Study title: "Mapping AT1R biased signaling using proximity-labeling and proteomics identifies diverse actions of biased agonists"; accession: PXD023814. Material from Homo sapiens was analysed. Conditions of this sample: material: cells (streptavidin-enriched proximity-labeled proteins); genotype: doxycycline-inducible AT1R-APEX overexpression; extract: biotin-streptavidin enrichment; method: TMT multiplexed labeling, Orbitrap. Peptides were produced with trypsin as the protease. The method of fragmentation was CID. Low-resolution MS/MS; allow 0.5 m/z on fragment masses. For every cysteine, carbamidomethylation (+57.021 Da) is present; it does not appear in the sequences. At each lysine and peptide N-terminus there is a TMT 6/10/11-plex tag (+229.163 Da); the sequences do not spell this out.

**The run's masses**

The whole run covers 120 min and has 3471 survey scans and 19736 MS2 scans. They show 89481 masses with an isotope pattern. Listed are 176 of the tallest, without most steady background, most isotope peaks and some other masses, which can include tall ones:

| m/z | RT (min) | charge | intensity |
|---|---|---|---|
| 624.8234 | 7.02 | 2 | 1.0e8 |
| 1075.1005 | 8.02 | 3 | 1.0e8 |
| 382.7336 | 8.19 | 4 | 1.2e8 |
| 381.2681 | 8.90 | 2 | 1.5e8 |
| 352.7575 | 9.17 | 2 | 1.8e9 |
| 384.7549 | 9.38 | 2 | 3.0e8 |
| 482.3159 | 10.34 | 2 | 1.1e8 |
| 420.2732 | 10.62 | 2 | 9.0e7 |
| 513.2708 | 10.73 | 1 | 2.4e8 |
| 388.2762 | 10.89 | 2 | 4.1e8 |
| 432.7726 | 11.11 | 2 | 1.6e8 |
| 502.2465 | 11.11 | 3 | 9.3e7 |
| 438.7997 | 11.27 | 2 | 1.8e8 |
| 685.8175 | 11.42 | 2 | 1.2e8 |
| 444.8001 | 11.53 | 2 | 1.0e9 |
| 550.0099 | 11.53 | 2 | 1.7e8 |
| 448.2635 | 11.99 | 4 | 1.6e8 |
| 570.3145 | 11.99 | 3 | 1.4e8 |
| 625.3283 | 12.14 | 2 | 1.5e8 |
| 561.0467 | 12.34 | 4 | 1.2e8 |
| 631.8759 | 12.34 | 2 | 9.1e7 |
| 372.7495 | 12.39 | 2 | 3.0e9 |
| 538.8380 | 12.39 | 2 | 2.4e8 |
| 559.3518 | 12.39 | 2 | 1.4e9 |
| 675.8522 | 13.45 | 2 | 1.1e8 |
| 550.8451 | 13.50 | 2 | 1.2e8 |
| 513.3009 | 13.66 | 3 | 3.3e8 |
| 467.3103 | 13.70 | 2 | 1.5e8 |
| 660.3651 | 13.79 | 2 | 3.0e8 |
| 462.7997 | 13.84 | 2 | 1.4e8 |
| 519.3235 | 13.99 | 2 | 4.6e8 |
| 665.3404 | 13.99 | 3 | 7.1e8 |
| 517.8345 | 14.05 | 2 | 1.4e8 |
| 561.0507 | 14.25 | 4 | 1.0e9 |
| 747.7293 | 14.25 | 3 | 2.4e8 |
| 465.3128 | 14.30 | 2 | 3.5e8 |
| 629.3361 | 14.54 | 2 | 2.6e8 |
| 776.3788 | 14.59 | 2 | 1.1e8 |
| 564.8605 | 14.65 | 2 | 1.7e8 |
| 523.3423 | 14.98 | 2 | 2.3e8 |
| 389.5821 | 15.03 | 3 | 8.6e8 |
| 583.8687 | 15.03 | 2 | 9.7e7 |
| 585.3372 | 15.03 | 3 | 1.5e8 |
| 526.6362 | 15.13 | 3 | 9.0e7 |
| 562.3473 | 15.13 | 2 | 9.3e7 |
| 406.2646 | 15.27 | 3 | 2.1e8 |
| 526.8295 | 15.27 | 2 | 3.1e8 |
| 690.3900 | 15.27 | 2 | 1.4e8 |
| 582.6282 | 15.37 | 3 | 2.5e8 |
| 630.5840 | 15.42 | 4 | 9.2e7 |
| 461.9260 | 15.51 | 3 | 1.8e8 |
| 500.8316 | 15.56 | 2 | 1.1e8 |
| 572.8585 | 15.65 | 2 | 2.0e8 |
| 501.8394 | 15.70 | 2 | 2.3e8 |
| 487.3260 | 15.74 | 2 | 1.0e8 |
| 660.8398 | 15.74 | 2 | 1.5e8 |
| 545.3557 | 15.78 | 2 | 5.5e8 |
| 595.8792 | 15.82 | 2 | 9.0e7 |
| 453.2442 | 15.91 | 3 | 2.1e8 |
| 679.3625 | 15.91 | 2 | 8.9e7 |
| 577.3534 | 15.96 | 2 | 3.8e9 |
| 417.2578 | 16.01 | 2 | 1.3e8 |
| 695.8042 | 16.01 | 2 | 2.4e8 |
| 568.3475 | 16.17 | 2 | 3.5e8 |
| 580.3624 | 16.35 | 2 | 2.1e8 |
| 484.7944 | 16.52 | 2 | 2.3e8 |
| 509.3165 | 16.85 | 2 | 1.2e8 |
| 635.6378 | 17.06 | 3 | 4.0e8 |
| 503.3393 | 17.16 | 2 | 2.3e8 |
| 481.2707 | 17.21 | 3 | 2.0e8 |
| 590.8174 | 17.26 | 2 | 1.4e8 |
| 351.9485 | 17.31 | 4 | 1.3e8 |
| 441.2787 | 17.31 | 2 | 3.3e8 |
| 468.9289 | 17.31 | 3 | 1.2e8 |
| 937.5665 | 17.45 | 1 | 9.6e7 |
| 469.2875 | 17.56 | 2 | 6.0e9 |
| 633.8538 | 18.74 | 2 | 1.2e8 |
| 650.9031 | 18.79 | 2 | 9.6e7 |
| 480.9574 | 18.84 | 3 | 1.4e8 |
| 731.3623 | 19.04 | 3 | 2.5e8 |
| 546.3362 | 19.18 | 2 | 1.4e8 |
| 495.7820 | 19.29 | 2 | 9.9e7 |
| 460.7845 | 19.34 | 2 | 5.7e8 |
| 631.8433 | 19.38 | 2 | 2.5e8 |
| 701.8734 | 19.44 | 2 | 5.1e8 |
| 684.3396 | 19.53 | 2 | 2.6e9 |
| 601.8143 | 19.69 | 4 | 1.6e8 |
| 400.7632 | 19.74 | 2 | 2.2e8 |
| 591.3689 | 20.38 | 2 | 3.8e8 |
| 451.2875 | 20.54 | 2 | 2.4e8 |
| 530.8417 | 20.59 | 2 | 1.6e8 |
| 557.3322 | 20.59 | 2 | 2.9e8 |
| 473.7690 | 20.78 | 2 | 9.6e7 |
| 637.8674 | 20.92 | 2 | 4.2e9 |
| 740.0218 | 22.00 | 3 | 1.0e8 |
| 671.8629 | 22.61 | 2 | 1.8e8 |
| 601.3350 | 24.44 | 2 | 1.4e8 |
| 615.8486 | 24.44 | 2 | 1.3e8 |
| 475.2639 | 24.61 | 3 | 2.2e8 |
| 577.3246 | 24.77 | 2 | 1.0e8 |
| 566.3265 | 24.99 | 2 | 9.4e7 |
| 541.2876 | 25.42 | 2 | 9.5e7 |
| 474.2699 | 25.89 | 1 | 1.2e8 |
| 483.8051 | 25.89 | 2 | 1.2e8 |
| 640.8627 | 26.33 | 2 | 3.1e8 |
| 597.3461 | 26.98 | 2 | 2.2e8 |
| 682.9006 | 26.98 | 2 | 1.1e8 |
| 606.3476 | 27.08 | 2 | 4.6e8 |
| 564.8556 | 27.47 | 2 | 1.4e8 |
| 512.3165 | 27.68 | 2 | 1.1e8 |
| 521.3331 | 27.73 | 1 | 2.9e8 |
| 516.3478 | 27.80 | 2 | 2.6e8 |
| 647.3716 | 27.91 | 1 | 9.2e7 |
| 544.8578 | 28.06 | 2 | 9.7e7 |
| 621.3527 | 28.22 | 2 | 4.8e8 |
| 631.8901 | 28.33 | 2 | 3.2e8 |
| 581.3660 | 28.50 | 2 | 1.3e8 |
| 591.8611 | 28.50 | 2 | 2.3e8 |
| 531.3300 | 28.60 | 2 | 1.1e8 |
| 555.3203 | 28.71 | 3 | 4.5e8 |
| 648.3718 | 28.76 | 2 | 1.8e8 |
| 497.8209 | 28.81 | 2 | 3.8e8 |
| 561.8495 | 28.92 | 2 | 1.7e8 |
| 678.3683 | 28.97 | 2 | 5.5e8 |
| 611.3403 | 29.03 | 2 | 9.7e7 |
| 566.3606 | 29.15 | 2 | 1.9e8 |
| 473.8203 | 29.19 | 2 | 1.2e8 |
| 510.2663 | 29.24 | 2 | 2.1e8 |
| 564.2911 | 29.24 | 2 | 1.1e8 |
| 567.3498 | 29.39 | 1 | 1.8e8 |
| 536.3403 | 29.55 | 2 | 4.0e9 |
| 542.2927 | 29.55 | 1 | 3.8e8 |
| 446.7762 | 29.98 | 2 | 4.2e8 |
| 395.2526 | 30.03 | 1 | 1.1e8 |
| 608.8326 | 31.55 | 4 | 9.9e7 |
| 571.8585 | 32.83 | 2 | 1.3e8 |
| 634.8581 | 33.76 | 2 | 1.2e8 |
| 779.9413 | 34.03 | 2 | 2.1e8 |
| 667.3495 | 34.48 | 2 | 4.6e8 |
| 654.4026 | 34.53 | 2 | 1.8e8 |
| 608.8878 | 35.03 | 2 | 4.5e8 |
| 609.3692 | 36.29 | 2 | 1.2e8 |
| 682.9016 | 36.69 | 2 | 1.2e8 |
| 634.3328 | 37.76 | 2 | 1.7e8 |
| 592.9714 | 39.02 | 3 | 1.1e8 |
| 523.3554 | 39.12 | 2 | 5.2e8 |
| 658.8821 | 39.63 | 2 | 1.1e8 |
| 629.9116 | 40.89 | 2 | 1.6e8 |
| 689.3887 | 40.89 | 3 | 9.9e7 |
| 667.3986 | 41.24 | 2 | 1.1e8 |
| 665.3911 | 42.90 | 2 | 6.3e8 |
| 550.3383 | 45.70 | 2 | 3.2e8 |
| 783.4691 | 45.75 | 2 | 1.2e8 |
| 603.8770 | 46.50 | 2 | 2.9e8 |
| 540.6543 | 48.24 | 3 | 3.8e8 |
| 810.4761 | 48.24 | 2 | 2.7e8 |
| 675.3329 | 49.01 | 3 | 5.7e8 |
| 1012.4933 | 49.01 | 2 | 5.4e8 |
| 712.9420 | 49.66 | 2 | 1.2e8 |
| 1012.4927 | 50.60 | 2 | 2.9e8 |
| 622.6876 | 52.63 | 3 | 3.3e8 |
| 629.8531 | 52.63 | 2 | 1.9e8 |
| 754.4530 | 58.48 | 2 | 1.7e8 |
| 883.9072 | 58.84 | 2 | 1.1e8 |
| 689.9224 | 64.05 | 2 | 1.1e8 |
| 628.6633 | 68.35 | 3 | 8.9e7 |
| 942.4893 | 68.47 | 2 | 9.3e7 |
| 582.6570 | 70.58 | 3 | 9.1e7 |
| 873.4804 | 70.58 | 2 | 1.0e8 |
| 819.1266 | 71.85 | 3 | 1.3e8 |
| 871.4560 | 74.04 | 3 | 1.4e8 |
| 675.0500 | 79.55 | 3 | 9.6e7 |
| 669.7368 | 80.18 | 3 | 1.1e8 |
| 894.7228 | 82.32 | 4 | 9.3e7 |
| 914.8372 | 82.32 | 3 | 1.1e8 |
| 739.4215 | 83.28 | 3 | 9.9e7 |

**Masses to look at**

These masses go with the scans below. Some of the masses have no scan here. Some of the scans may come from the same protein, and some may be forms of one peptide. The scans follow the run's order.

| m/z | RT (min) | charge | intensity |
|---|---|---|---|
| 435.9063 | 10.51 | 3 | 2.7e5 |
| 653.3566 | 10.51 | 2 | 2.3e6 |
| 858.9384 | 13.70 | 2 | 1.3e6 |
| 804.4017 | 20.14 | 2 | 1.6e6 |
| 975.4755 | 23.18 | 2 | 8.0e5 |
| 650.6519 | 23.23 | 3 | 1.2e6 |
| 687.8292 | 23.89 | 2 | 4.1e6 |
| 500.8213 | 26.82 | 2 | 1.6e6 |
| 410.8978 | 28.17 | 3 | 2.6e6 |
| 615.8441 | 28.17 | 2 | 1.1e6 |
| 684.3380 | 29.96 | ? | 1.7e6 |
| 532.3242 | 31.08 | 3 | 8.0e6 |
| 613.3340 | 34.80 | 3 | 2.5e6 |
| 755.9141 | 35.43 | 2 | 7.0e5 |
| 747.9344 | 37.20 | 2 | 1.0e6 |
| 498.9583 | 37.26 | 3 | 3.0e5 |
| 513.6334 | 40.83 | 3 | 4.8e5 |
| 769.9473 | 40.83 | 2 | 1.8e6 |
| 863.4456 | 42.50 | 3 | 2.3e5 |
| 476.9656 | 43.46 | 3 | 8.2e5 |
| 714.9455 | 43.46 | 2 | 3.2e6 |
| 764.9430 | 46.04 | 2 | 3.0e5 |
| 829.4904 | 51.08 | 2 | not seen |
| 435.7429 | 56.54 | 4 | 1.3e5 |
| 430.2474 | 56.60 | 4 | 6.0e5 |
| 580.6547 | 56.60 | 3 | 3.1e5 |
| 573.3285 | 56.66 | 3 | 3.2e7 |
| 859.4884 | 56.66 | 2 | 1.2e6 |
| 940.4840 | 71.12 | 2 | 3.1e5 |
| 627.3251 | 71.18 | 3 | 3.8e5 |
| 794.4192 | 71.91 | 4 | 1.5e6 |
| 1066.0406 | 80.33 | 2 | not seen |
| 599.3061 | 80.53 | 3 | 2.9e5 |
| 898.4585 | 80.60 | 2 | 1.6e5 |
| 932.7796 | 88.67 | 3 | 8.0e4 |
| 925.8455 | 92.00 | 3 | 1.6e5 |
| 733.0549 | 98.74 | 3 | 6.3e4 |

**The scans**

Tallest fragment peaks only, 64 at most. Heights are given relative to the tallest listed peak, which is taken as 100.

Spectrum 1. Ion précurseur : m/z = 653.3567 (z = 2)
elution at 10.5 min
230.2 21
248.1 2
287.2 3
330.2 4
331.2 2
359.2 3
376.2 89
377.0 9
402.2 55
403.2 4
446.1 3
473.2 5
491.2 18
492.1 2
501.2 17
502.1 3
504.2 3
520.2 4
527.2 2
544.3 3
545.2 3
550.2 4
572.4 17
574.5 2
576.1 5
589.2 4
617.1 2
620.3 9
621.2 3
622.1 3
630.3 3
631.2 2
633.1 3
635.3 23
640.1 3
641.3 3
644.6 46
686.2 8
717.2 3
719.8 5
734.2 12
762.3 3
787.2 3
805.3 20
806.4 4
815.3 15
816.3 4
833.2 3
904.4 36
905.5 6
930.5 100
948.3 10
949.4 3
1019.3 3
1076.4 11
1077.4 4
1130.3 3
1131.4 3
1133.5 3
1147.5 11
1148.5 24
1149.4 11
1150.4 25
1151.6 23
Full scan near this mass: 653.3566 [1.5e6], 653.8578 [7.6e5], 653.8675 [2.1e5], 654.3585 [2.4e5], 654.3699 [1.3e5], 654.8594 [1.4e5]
Peaks accounted for: 287.2 = b1 | 376.2 = y1 | 402.2 = b2 | 491.2 = y2 | 492.1 = y2 13C | 501.2 = b3 | 502.1 = b3 13C | 572.4 = b4 | 620.3 = y3 | 621.2 = y3 13C | 644.6 = parent-H2O++ | 686.2 = b5 | 734.2 = y4 | 805.3 = y5 | 806.4 = y5 13C | 815.3 = b6 | 816.3 = b6 13C | 904.4 = y6 | 905.5 = y6 13C | 930.5 = b7
Peptide candidates:
1. GDVANEDK (99%)
Protein: Multiple PDZ domain protein (MPDZ, O75970)

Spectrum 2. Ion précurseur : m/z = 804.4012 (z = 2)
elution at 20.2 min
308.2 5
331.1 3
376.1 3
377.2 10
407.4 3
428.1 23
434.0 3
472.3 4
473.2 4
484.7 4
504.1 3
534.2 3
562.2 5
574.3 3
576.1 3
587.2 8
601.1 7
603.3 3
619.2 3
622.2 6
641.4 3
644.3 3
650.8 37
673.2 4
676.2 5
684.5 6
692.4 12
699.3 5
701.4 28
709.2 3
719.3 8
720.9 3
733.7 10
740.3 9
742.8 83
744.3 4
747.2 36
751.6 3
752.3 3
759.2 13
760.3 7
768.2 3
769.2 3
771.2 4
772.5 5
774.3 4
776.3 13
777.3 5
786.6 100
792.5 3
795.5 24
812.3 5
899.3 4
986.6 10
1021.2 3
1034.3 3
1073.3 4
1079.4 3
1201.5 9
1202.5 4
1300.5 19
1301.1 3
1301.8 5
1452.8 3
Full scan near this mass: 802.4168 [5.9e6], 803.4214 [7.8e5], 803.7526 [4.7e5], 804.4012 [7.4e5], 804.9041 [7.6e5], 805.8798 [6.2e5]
Peaks accounted for: 308.2 = y3 | 472.3 = b2 | 587.2 = b3 | 622.2 = y6 | 709.2 = y7 | 795.5 = parent-H2O++ | 812.3 = b5 | 899.3 = b6 | 986.6 = b7 | 1021.2 = y10 | 1073.3 = b8 | 1201.5 = b9 | 1202.5 = b9 13C | 1300.5 = b10
Peptide candidates:
1. LEDPQSSSQVTTS (90%)
Protein: Thiamine transporter 1 (SLC19A2, O60779)

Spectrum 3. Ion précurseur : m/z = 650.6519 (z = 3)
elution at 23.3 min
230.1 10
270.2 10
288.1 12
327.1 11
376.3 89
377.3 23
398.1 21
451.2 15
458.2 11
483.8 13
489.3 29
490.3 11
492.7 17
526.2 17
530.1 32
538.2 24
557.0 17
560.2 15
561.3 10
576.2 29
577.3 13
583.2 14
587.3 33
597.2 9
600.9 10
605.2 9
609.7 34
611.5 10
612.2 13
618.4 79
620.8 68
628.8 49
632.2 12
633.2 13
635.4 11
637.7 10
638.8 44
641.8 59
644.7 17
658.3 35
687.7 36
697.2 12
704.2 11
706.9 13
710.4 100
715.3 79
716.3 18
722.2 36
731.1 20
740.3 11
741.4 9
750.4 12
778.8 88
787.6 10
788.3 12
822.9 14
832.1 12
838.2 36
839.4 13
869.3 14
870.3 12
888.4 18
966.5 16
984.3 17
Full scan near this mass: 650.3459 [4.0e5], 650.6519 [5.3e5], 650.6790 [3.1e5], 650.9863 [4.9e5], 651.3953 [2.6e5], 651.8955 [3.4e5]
Peaks accounted for: 288.1 = y2 | 327.1 = y5++ | 451.2 = y3 | 458.2 = b2 | 483.8 = y8++ or b8-H2O++ | 492.7 = b8++ | 538.2 = y4 | 557.0 = b9++ | 587.3 = b3 | 618.4 = y11++ | 620.8 = b10++ | 644.7 = parent-H2O+++ | 658.3 = b4 | 706.9 = b12++ | 710.4 = y6 | 715.3 = b5 | 716.3 = b5 13C | 750.4 = b13++ | 822.9 = b14-H2O++ | 832.1 = b14++ | 838.2 = y7 | 839.4 = y7 13C | 869.3 = b7 | 888.4 = b15++ | 966.5 = y8 | 984.3 = b8
Peptide candidates:
1. EVEAGPGDQQGDSYLR (99%)
Protein: WD repeat-containing protein 62 (WDR62, O43379)

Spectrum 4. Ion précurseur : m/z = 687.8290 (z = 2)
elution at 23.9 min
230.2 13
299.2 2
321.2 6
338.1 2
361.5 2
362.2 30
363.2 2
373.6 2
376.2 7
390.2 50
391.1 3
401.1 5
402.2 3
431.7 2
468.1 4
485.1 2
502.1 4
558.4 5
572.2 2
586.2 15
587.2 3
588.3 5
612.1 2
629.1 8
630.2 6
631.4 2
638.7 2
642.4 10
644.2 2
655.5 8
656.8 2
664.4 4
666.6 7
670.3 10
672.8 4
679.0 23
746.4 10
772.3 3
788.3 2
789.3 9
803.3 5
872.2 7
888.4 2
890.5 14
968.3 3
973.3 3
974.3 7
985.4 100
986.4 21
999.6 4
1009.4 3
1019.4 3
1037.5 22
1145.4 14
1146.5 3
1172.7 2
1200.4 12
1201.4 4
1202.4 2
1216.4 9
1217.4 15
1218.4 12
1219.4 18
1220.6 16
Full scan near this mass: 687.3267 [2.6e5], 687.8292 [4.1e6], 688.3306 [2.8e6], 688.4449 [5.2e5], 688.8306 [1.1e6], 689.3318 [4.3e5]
Peaks accounted for: 321.2 = y2-NH3 | 338.1 = y2 | 362.2 = a1 | 390.2 = b1 | 391.1 = b1 13C | 468.1 = y3-NH3 | 485.1 = y3 | 558.4 = a3 | 572.2 = y4 | 586.2 = b3 | 587.2 = b3 13C | 629.1 = y5 | 679.0 = parent-H2O++ | 746.4 = b4 | 772.3 = y6-NH3 | 789.3 = y6 | 803.3 = b5 | 872.2 = b6-H2O | 888.4 = y7 | 890.5 = b6 | 985.4 = y8 | 986.4 = y8 13C | 1009.4 = a7 | 1019.4 = b7-H2O | 1037.5 = b7 | 1200.4 = b8 | 1201.4 = b8 13C
Peptide candidates:
1. CPVCGSFYR (99%)
Protein: E3 ubiquitin-protein ligase TRIM9 (TRIM9, Q9C026)

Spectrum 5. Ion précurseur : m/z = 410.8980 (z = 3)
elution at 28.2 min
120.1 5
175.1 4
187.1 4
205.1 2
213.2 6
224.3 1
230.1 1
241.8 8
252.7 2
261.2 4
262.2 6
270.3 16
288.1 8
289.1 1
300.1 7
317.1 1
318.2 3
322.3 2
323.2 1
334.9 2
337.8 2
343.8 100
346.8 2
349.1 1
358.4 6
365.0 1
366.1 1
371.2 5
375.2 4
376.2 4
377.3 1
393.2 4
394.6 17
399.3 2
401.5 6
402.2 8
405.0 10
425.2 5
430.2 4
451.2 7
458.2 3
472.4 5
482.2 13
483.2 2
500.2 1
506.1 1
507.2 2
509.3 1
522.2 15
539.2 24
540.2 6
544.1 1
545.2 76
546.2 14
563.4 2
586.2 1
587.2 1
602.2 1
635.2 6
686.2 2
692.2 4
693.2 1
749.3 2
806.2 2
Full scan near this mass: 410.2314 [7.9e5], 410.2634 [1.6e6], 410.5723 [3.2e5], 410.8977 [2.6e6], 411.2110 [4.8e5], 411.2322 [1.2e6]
Peaks accounted for: 120.1 = Imm-F | 175.1 = y1 | 241.8 = y4++ | 270.3 = y5++ | 288.1 = y2 | 343.8 = y6++ | 346.8 = b4++ | 375.2 = b5++ | 394.6 = b6-H2O++ | 402.2 = a2 | 405.0 = parent-H2O+++ | 425.2 = y3 | 430.2 = b2 | 472.4 = b7++ | 482.2 = y4 | 483.2 = y4 13C | 522.2 = y5-NH3 | 539.2 = y5 | 540.2 = y5 13C | 545.2 = b3 | 546.2 = b3 13C | 749.3 = b5
Peptide candidates:
1. SLDFGGHLR (99%)
Protein: tRNA (34-2'-O)-methyltransferase regulator WDR6 (WDR6, Q9NNW5)

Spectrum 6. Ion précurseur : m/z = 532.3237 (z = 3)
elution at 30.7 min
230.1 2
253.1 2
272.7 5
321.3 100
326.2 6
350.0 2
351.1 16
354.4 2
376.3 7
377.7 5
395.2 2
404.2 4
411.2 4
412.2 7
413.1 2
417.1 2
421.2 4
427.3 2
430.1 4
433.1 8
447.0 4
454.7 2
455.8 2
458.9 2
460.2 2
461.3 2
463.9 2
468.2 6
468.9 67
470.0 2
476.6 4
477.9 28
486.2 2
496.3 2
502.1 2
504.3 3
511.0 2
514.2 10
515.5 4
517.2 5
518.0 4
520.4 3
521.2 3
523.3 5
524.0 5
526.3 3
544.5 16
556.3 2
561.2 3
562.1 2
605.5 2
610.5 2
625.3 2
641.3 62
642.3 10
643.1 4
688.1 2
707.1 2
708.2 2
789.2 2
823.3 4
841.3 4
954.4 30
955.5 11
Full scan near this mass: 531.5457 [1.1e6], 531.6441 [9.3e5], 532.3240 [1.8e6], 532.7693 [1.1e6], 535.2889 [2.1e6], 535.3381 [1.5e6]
Peaks accounted for: 321.3 = y4++ | 376.3 = y1 | 377.7 = y5++ | 421.2 = b6++ | 468.9 = b7-H2O++ | 477.9 = b7++ | 520.4 = y8++ | 544.5 = y3 | 610.5 = b10++ | 641.3 = y4 | 642.3 = y4 13C | 841.3 = b6 | 954.4 = b7 | 955.5 = b7 13C
Peptide candidates:
1. TPQSPTLPPAK (99%)
Protein: Coxsackievirus and adenovirus receptor (CXADR, P78310)

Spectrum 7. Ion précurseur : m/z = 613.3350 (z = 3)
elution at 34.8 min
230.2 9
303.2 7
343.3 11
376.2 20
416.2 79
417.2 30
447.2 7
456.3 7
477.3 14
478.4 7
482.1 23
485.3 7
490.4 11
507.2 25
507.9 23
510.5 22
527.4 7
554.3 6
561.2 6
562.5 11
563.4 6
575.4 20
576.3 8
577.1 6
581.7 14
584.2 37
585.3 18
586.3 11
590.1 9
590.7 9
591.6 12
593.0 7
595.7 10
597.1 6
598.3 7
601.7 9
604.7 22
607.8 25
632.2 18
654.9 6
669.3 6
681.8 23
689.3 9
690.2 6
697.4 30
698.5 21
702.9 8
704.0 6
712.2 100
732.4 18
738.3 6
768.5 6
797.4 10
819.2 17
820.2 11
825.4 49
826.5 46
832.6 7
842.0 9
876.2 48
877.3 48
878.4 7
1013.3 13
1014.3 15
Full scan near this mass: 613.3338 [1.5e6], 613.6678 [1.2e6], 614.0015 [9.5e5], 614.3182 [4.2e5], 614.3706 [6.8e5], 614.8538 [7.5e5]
Peaks accounted for: 303.2 = y3 | 416.2 = y4 | 417.2 = y4 13C | 456.3 = b2 | 507.2 = y9++ | 510.5 = b8++ | 527.4 = b3 | 584.2 = b4 | 585.3 = b4 13C | 590.7 = b9++ | 697.4 = b5 | 702.9 = b11-H2O++ | 712.2 = b11++ | 768.5 = b12++ | 797.4 = a6 or b13++ | 819.2 = y7 | 820.2 = y7 13C | 825.4 = b6 | 876.2 = y8 | 1013.3 = y9
Peptide candidates:
1. LIAGIQHGCQDIGAR (99%)
Protein: Inosine-5'-monophosphate dehydrogenase 1 (IMPDH1, P20839)

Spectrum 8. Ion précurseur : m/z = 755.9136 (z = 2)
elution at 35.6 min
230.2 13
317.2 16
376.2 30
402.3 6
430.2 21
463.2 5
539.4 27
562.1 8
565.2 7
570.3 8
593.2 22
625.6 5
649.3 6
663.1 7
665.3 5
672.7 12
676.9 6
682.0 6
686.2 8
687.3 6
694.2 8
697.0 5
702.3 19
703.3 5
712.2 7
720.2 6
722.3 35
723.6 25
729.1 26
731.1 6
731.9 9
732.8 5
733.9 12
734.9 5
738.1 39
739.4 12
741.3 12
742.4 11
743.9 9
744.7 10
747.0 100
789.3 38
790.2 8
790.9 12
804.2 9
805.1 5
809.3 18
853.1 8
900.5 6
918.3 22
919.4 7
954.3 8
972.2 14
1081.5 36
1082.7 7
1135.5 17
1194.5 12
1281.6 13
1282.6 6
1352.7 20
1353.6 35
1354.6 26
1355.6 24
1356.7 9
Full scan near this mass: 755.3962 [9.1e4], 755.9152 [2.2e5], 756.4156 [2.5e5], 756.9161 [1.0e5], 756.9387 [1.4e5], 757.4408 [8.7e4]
Peaks accounted for: 317.2 = b1 | 376.2 = y1 | 402.3 = a2 | 430.2 = b2 | 539.4 = y2 | 565.2 = a3 | 593.2 = b3 | 702.3 = y3 | 703.3 = y3 13C | 722.3 = b4 | 747.0 = parent-H2O++ | 789.3 = y4 | 790.2 = y4 13C | 809.3 = b5 | 900.5 = y5-H2O | 918.3 = y5 | 919.4 = y5 13C | 954.3 = b6-H2O | 1081.5 = y6 | 1082.7 = y6 13C | 1135.5 = b7 | 1194.5 = y7
Peptide candidates:
1. SLYESYYK (99%)
Protein: Epidermal growth factor receptor substrate 15-like 1 (EPS15L1, Q9UBC2)

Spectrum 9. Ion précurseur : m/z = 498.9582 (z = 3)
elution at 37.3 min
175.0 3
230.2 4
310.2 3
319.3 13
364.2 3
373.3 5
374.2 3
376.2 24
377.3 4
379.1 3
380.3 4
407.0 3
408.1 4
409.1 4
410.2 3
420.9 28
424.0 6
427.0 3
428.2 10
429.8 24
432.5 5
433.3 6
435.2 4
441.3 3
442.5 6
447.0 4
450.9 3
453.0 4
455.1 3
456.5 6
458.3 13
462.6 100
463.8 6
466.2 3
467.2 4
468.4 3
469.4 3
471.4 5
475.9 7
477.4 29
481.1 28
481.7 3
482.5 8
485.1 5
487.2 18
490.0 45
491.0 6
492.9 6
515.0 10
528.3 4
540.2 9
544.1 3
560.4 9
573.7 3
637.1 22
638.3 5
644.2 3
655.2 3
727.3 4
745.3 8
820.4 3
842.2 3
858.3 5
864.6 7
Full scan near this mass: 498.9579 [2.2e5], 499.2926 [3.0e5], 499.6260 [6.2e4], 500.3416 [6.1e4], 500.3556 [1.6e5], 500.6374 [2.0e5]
Peaks accounted for: 319.3 = y3++ | 376.2 = y1 | 377.3 = y1 13C | 420.9 = b6-H2O++ | 429.8 = b6++ | 477.4 = y2 | 487.2 = a3 | 515.0 = b3 | 540.2 = y7++ | 560.4 = b8++ | 637.1 = y3 | 638.3 = y3 13C | 644.2 = b4 | 745.3 = b5 | 858.3 = b6
Peptide candidates:
1. SVVETLCTK (99%)
Protein: Inositol polyphosphate-5-phosphatase A (INPP5A, Q14642)

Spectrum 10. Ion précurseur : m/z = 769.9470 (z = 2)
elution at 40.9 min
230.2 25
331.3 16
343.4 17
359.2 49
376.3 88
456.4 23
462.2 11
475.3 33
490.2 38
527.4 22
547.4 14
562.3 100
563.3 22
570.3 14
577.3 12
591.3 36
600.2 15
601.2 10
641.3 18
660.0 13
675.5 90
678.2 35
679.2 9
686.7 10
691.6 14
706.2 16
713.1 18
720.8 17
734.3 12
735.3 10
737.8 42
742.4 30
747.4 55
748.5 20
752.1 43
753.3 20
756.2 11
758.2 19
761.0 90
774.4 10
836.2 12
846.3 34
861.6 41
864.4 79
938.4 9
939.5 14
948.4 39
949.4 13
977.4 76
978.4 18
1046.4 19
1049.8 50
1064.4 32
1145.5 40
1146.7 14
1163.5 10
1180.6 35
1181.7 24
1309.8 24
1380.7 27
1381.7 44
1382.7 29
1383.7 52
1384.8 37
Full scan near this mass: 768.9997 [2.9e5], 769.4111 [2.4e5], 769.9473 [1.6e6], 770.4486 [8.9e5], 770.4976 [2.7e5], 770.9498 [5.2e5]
Peaks accounted for: 331.3 = a1 | 359.2 = b1 | 376.3 = y1 | 462.2 = a2 | 475.3 = y2 | 490.2 = b2 | 562.3 = y3 | 591.3 = b3 | 675.5 = y4 | 678.2 = b4 | 679.2 = b4 13C | 747.4 = b5-H2O | 748.5 = b5-H2O 13C | 761.0 = parent-H2O++ | 774.4 = y5 | 846.3 = b6-H2O | 861.6 = y6 | 864.4 = b6 | 948.4 = y7 | 949.4 = y7 13C | 977.4 = b7 | 978.4 = b7 13C | 1046.4 = b8-H2O | 1049.8 = y8 | 1064.4 = b8 | 1145.5 = b9-H2O | 1146.7 = b9-H2O 13C | 1163.5 = b9 | 1180.6 = y9 | 1181.7 = y9 13C
Peptide candidates:
1. EMTSSVISVK (99%)
Protein: Coxsackievirus and adenovirus receptor (CXADR, P78310)

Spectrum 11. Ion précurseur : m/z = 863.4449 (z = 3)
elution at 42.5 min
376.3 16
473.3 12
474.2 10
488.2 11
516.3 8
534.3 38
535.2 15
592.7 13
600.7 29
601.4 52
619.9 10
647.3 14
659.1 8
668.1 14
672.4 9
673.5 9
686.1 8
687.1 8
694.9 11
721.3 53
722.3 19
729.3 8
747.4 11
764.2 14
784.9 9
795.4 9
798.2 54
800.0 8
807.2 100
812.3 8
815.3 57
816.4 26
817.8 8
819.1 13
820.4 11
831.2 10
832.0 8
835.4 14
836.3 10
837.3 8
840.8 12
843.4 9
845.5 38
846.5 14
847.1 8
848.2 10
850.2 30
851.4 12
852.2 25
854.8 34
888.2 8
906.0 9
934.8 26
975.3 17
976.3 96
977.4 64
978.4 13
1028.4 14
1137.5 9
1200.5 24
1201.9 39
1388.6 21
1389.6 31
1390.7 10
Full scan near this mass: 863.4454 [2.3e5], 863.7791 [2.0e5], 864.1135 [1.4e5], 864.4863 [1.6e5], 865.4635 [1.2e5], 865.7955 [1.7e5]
Peaks accounted for: 376.3 = y1 | 488.2 = y7++ | 516.3 = y3-H2O | 534.3 = y3 | 535.2 = y3 13C | 647.3 = y4 | 694.9 = b14++ | 721.3 = b5 | 722.3 = b5 13C | 807.2 = b17++ or y16++ | 815.3 = y6 | 816.4 = y6 13C | 888.2 = b7-NH3 | 934.8 = y19++ | 975.3 = y7 | 976.3 = b8 | 977.4 = b8 13C | 1028.4 = y8-H2O or b21++ | 1200.5 = y10 | 1388.6 = b14
Peptide candidates:
1. SFGAEPSAPGGGGSPGACPALGTK (90%)
Protein: Reticulon-3 (RTN3, O95197)

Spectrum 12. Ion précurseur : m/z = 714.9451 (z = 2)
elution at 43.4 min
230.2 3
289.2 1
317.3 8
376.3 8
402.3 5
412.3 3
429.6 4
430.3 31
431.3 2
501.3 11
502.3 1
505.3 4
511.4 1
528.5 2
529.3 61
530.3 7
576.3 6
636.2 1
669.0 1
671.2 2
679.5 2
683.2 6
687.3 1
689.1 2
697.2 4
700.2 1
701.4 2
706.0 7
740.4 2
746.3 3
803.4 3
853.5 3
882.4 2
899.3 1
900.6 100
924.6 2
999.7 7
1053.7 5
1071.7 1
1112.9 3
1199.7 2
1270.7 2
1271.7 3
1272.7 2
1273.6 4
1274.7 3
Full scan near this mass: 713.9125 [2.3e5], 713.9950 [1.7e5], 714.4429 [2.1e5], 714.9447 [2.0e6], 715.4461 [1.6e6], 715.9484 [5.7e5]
Peaks accounted for: 289.2 = a1 | 317.3 = b1 | 376.3 = y1 | 412.3 = b2-H2O | 430.3 = b2 | 431.3 = b2 13C | 501.3 = a3 | 505.3 = y2 | 529.3 = b3 | 530.3 = b3 13C | 576.3 = y3 | 706.0 = parent-H2O++ | 740.4 = b6 | 746.3 = y5 | 803.4 = y6 | 853.5 = b7 | 900.6 = y7 | 924.6 = b8 | 999.7 = y8 | 1053.7 = b9 | 1112.9 = y9
Peptide candidates:
1. SLVPGGIAEK (99%)
Protein: Multiple PDZ domain protein (MPDZ, O75970)

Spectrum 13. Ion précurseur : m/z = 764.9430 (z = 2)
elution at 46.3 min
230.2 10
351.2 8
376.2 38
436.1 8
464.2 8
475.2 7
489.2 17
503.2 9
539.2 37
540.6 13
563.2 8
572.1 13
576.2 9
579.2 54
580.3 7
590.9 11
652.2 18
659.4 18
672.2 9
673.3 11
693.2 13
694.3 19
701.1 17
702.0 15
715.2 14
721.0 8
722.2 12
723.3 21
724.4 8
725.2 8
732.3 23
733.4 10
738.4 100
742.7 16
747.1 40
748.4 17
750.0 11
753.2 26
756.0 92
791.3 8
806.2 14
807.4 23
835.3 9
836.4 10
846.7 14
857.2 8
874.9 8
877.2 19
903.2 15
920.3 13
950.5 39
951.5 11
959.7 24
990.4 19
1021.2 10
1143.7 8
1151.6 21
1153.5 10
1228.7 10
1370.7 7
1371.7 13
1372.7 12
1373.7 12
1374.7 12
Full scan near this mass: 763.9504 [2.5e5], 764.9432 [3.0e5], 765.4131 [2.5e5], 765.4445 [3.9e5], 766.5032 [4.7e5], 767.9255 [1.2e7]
Peaks accounted for: 376.2 = y1 | 436.1 = a2 | 464.2 = b2 | 539.2 = y2 | 579.2 = b3 | 580.3 = b3 13C | 652.2 = y3 | 693.2 = b4 | 723.3 = y4 | 724.4 = y4 13C | 756.0 = parent-H2O++ | 806.2 = b5 | 836.4 = y5 | 877.2 = b6 | 950.5 = y6 | 951.5 = y6 13C | 990.4 = b7 | 1153.5 = b8 | 1228.7 = y8
Peptide candidates:
1. AYDNLAIYK (99%)
Protein: Inactive tyrosine-protein kinase PEAK1 (PEAK1, Q9H792)

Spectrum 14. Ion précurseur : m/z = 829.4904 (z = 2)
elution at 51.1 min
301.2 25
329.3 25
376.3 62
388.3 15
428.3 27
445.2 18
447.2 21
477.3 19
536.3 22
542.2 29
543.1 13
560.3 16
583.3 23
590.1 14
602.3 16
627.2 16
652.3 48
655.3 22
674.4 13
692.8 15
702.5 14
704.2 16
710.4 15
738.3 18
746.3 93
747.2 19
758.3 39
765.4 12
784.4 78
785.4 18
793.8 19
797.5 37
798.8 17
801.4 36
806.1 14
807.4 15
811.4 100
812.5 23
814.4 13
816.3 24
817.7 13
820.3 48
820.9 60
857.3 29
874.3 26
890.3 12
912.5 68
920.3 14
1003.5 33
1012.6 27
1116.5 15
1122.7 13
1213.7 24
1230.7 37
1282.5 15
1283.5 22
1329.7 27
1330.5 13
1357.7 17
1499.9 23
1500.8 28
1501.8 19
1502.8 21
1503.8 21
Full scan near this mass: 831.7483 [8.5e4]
Peaks accounted for: 301.2 = a1 | 329.3 = b1 | 376.3 = y1 | 428.3 = b2 | 536.3 = y2 | 542.2 = b3 | 543.1 = b3 13C | 655.3 = b4 | 746.3 = y4 | 747.2 = y4 13C | 784.4 = b5 | 785.4 = b5 13C | 820.3 = parent-H2O++ | 857.3 = y5-NH3 | 874.3 = y5 | 912.5 = b6 | 1003.5 = y6 | 1116.5 = y7 | 1122.7 = b8 | 1230.7 = y8 | 1282.5 = b9 | 1329.7 = y9 | 1330.5 = y9 13C
Peptide candidates:
1. VVNLEQPLCK (99%)
Protein: Inactive tyrosine-protein kinase PEAK1 (PEAK1, Q9H792)

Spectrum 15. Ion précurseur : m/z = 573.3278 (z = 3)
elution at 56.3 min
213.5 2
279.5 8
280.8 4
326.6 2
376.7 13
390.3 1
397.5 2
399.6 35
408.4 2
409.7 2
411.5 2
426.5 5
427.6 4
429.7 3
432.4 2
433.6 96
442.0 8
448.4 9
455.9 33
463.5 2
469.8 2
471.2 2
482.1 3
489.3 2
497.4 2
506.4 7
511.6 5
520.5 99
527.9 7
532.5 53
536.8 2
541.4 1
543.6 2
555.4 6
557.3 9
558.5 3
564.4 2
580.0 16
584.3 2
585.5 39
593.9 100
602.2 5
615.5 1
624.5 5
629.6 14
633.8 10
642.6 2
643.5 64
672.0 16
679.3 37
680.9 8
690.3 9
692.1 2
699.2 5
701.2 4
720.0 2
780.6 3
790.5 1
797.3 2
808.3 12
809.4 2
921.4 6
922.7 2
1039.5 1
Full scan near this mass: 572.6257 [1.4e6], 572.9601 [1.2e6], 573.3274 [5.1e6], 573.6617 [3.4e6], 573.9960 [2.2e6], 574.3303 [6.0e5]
Peaks accounted for: 399.6 = b5++ | 433.6 = y2 | 448.4 = b2 | 455.9 = b6++ | 520.5 = b7++ | 532.5 = y3 | 557.3 = a3 | 585.5 = b3 | 593.9 = b8++ | 643.5 = b9++ | 672.0 = b10++ | 679.3 = y4 | 808.3 = y5 | 809.4 = y5 13C
Peptide candidates:
1. AFHPDLEFVGK (99%)
Protein: Acyl-CoA 6-desaturase (FADS2, O95864)

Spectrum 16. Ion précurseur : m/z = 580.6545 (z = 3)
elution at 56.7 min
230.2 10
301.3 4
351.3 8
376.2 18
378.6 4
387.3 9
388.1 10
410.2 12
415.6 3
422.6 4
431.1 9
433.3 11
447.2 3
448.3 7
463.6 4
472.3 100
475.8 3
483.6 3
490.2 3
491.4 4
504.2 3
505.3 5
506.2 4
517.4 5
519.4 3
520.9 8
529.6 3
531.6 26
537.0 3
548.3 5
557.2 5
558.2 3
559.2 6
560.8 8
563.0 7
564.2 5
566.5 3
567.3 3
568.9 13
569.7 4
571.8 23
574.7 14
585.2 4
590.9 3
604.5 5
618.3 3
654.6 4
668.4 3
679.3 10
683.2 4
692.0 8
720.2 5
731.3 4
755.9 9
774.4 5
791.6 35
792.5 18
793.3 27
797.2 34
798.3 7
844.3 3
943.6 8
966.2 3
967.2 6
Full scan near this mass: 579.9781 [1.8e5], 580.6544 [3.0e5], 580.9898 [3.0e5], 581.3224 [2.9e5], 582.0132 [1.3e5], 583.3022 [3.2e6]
Relative to scan 15, the neutral mass is about 21.98 Da heavier. Shared peaks include scan 15's b2, b3, y2 and y4. Moved by the same mass, divided by the ion's charge: that scan's b7++ to 531.6.
Peaks accounted for: 301.3 = b1 | 376.2 = y1 | 433.3 = y2 | 448.3 = b2 | 472.3 = y6++ | 531.6 = b7++ | 557.2 = a3 | 574.7 = parent-H2O+++ | 585.2 = b3 | 679.3 = y4 | 797.2 = b5 | 798.3 = b5 13C | 943.6 = y6
Peptide candidates:
1. AFHPDLEFVGK + a sodium ion in place of a proton (+21.982 Da) (site open) (90%)
Protein: Acyl-CoA 6-desaturase (FADS2, O95864)

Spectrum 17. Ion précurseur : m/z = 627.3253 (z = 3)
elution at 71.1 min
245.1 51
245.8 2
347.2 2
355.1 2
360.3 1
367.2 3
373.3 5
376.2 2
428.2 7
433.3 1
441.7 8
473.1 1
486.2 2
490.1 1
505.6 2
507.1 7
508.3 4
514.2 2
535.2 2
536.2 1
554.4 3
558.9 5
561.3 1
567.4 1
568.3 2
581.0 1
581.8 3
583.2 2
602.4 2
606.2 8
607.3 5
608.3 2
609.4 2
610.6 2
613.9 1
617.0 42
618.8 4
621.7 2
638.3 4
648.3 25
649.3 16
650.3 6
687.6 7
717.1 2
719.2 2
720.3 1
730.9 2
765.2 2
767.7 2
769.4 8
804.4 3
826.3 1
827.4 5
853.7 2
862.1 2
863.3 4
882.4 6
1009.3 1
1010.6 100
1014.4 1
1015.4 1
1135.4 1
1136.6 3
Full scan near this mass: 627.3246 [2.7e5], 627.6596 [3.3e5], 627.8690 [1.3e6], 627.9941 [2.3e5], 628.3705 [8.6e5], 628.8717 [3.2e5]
Peaks accounted for: 347.2 = y3 | 535.2 = b3 | 606.2 = y5 | 617.0 = y11++ | 648.3 = b4 | 687.6 = b11++
Peptide candidates:
1. SAFLPPGDFLVCGDR (99%)
Protein: tRNA (34-2'-O)-methyltransferase regulator WDR6 (WDR6, Q9NNW5)

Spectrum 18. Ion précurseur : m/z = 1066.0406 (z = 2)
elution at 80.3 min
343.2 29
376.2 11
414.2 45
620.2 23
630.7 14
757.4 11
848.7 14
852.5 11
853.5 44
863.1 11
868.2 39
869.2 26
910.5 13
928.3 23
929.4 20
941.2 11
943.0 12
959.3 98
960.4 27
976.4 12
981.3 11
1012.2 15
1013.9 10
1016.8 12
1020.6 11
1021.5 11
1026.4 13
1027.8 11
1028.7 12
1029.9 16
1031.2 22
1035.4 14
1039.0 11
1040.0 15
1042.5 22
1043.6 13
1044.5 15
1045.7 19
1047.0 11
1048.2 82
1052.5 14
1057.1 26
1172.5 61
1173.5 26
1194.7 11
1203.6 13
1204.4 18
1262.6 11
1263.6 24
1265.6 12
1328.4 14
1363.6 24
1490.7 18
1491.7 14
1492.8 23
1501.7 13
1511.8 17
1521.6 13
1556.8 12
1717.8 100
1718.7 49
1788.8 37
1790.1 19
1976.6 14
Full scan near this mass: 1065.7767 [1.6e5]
Peaks accounted for: 343.2 = b1 | 414.2 = b2 | 620.2 = y4 | 910.5 = b6-H2O | 928.3 = b6 | 959.3 = y7 | 960.4 = y7 13C | 1042.5 = b7-NH3 | 1043.6 = b7-NH3 13C | 1057.1 = parent-H2O++ | 1172.5 = b8 | 1173.5 = b8 13C | 1203.6 = y9 | 1492.8 = y11 | 1511.8 = b11 | 1717.8 = y13 | 1718.7 = y13 13C | 1788.8 = y14
Peptide candidates:
1. IAPQCEMIPIEWVCR (70%)
Protein: Bifunctional phosphoribosylaminoimidazole carboxylase/phosphoribosylaminoimidazole succinocarboxamide synthetase (PAICS, P22234), if the peptide is right

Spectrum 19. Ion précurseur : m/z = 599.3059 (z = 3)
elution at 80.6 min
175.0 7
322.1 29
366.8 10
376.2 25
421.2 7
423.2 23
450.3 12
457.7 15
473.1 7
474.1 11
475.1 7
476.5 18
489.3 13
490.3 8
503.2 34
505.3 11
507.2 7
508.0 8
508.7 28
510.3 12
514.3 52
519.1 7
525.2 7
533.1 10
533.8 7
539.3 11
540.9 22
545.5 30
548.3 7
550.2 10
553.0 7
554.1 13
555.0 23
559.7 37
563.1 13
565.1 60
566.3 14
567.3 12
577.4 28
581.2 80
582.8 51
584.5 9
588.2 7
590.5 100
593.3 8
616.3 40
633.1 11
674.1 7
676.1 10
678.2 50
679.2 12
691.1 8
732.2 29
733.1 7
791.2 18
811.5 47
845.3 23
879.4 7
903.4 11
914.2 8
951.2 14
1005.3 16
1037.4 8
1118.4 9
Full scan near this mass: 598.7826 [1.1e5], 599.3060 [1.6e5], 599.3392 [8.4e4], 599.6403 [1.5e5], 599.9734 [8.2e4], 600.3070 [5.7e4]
Peaks accounted for: 175.0 = y1 | 322.1 = y2 | 423.2 = b5++ | 476.5 = y7++ | 503.2 = b6++ | 533.1 = y8++ | 559.7 = b7++ | 565.1 = y4 | 566.3 = y4 13C | 582.8 = y9++ | 593.3 = parent-H2O+++ | 616.3 = b8++ | 633.1 = b3 | 678.2 = y5 | 679.2 = y5 13C | 732.2 = b4 | 733.1 = b4 13C | 791.2 = y6 | 811.5 = b11++ | 845.3 = b5 | 951.2 = y7 | 1005.3 = b6 | 1118.4 = b7
Peptide candidates:
1. NCEVLCLIDQFR (99%)
Protein: Low-density lipoprotein receptor-related protein 6 (LRP6, O75581)

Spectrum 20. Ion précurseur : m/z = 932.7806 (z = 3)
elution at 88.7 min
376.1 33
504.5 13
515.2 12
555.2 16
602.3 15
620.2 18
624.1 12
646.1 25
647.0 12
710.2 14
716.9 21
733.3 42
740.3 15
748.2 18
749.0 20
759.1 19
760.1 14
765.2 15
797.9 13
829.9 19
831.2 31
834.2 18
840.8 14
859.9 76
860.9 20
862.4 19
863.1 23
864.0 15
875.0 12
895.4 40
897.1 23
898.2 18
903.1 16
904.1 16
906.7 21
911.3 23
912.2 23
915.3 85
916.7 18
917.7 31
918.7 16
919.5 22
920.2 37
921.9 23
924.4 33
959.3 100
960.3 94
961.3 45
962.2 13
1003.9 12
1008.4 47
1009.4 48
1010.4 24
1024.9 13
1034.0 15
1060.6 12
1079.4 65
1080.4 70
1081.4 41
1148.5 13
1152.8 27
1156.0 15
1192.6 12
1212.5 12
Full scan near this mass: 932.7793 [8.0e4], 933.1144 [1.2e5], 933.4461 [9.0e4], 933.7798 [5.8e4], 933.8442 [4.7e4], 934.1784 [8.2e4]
Peaks accounted for: 602.3 = y9++ or y4-H2O | 620.2 = y4 | 733.3 = b11++ | 748.2 = b5 | 749.0 = y5 | 859.9 = y13++ | 862.4 = y6 | 863.1 = b13++ | 895.4 = b6 or y14++ | 919.5 = b14++ | 959.3 = y7 | 1008.4 = b7 | 1024.9 = y16++ or b16++ | 1060.6 = y17++ | 1079.4 = b8
Peptide candidates:
1. CGETAFIAPQCEMIPIEWVCR (99%)
Protein: Bifunctional phosphoribosylaminoimidazole carboxylase/phosphoribosylaminoimidazole succinocarboxamide synthetase (PAICS, P22234)

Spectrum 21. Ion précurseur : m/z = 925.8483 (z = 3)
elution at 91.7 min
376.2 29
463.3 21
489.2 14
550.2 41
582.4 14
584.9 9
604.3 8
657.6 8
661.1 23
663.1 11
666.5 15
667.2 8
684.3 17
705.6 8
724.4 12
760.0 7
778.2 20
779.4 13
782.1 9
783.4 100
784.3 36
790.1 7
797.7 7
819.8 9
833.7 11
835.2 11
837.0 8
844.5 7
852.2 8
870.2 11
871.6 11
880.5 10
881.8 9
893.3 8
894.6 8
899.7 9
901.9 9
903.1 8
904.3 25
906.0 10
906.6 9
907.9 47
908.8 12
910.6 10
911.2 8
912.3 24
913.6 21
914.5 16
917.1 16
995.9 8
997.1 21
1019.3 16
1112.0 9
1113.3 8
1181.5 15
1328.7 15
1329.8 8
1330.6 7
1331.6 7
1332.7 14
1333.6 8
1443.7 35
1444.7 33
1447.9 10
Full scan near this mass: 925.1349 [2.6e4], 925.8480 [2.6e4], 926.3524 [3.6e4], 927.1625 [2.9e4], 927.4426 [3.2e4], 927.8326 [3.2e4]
Peaks accounted for: 376.2 = y1 | 463.3 = y2 | 550.2 = y3 | 663.1 = y4 | 684.3 = b5 | 724.4 = y11++ | 778.2 = y5 | 779.4 = y5 13C | 783.4 = b6 | 784.3 = b6 13C | 797.7 = y12++ | 880.5 = b7 | 906.6 = y6 | 997.1 = y16++ | 1019.3 = y7 | 1181.5 = b10 | 1328.7 = b11 | 1329.8 = b11 13C | 1332.7 = y10 | 1333.6 = y10 13C | 1443.7 = b12 | 1444.7 = b12 13C
Peptide candidates:
1. ANGIVVPSTIFDPSELQDLSSK (99%)
Protein: Organic cation/carnitine transporter 2 (SLC22A5, O76082)

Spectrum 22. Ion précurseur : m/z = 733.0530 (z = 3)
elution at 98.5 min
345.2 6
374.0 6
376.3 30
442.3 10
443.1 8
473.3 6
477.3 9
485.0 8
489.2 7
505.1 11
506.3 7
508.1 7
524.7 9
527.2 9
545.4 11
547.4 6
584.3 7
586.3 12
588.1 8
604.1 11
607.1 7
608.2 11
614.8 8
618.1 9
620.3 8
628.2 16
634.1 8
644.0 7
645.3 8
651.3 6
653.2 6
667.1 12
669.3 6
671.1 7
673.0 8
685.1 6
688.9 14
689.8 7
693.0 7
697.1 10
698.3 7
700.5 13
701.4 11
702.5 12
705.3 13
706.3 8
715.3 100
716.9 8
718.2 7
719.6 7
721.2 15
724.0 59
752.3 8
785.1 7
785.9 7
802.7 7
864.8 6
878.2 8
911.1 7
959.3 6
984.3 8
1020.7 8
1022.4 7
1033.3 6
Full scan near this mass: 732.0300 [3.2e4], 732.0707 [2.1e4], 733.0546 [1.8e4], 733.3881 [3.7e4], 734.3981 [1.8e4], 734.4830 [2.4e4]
Peaks accounted for: 376.3 = y1 | 473.3 = y2-NH3 | 505.1 = y7++ | 547.4 = y3 | 586.3 = y4-H2O or b8-H2O++ | 715.3 = b10-H2O++ or b10-NH3++ | 724.0 = b10++ | 911.1 = y14++
Peptide candidates:
1. M(ox)SGAFFM(ox)RRTFGGNK (30%)
Protein: Dihydroxyacetone phosphate acyltransferase (GNPAT, O15228), if the peptide is right

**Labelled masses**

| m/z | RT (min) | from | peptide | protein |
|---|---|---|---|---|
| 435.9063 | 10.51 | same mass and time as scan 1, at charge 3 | GDVANEDK | MPDZ |
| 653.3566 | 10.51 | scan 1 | GDVANEDK | MPDZ |
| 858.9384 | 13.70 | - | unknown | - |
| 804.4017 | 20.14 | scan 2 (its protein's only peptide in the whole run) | LEDPQSSSQVTTS | SLC19A2 (rests on one peptide) |
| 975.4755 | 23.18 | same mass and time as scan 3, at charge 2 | EVEAGPGDQQGDSYLR | WDR62 |
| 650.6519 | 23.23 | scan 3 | EVEAGPGDQQGDSYLR | WDR62 |
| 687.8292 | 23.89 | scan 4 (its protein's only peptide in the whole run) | CPVCGSFYR | TRIM9 (rests on one peptide) |
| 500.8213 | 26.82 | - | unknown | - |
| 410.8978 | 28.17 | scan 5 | SLDFGGHLR | WDR6 |
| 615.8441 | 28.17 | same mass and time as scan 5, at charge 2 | SLDFGGHLR | WDR6 |
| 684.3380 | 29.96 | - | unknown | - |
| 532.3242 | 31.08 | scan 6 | TPQSPTLPPAK | CXADR |
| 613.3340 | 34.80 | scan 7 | LIAGIQHGCQDIGAR | IMPDH1 |
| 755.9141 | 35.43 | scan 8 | SLYESYYK | EPS15L1 |
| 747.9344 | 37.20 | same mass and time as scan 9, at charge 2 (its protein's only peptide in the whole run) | SVVETLCTK | INPP5A (rests on one peptide) |
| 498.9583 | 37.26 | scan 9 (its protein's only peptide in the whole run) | SVVETLCTK | INPP5A (rests on one peptide) |
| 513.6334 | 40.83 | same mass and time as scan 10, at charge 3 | EMTSSVISVK | CXADR |
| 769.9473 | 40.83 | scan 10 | EMTSSVISVK | CXADR |
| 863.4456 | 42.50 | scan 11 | SFGAEPSAPGGGGSPGACPALGTK | RTN3 |
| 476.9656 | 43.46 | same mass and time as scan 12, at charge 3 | SLVPGGIAEK | MPDZ |
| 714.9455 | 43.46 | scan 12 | SLVPGGIAEK | MPDZ |
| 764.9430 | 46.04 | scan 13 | AYDNLAIYK | PEAK1 |
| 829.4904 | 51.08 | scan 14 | VVNLEQPLCK | PEAK1 |
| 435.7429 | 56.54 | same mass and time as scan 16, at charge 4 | AFHPDLEFVGK, carrying a sodium ion in place of a proton (+21.982 Da) at an undetermined site | FADS2 |
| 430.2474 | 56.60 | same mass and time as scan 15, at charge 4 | AFHPDLEFVGK | FADS2 |
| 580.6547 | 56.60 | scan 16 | AFHPDLEFVGK + a sodium ion in place of a proton (+21.982 Da) (site open) | FADS2 |
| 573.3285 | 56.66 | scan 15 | AFHPDLEFVGK | FADS2 |
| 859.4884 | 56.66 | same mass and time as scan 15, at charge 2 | AFHPDLEFVGK | FADS2 |
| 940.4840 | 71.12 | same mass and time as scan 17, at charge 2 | SAFLPPGDFLVCGDR | WDR6 |
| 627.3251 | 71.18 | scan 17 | SAFLPPGDFLVCGDR | WDR6 |
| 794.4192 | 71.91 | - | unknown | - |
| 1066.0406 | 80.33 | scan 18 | IAPQCEMIPIEWVCR (uncertain) | PAICS, if the peptide is right |
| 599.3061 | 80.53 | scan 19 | NCEVLCLIDQFR | LRP6 |
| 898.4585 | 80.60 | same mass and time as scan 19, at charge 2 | NCEVLCLIDQFR | LRP6 |
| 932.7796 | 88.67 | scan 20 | CGETAFIAPQCEMIPIEWVCR | PAICS |
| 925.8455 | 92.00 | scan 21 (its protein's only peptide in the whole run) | ANGIVVPSTIFDPSELQDLSSK | SLC22A5 (rests on one peptide) |
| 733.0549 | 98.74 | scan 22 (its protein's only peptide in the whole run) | M(ox)SGAFFM(ox)RRTFGGNK (only a guess) | GNPAT, if the peptide is right (rests on one peptide) |

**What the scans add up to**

- Scans 1 and 12: 2 peptides of Multiple PDZ domain protein (MPDZ, O75970). These scans cover residues 25-32 and 732-741 of its 2070 residues.
- Scans 5 and 17: 2 peptides of tRNA (34-2'-O)-methyltransferase regulator WDR6 (WDR6, Q9NNW5). These scans cover residues 43-51 and 497-511 of its 1121 residues.
- Scans 6 and 10: 2 peptides of Coxsackievirus and adenovirus receptor (CXADR, P78310). These scans cover residues 191-200 and 329-339 of its 365 residues.
- Scans 13 and 14: 2 peptides of Inactive tyrosine-protein kinase PEAK1 (PEAK1, Q9H792). These scans cover residues 464-473 and 634-642 of its 1746 residues.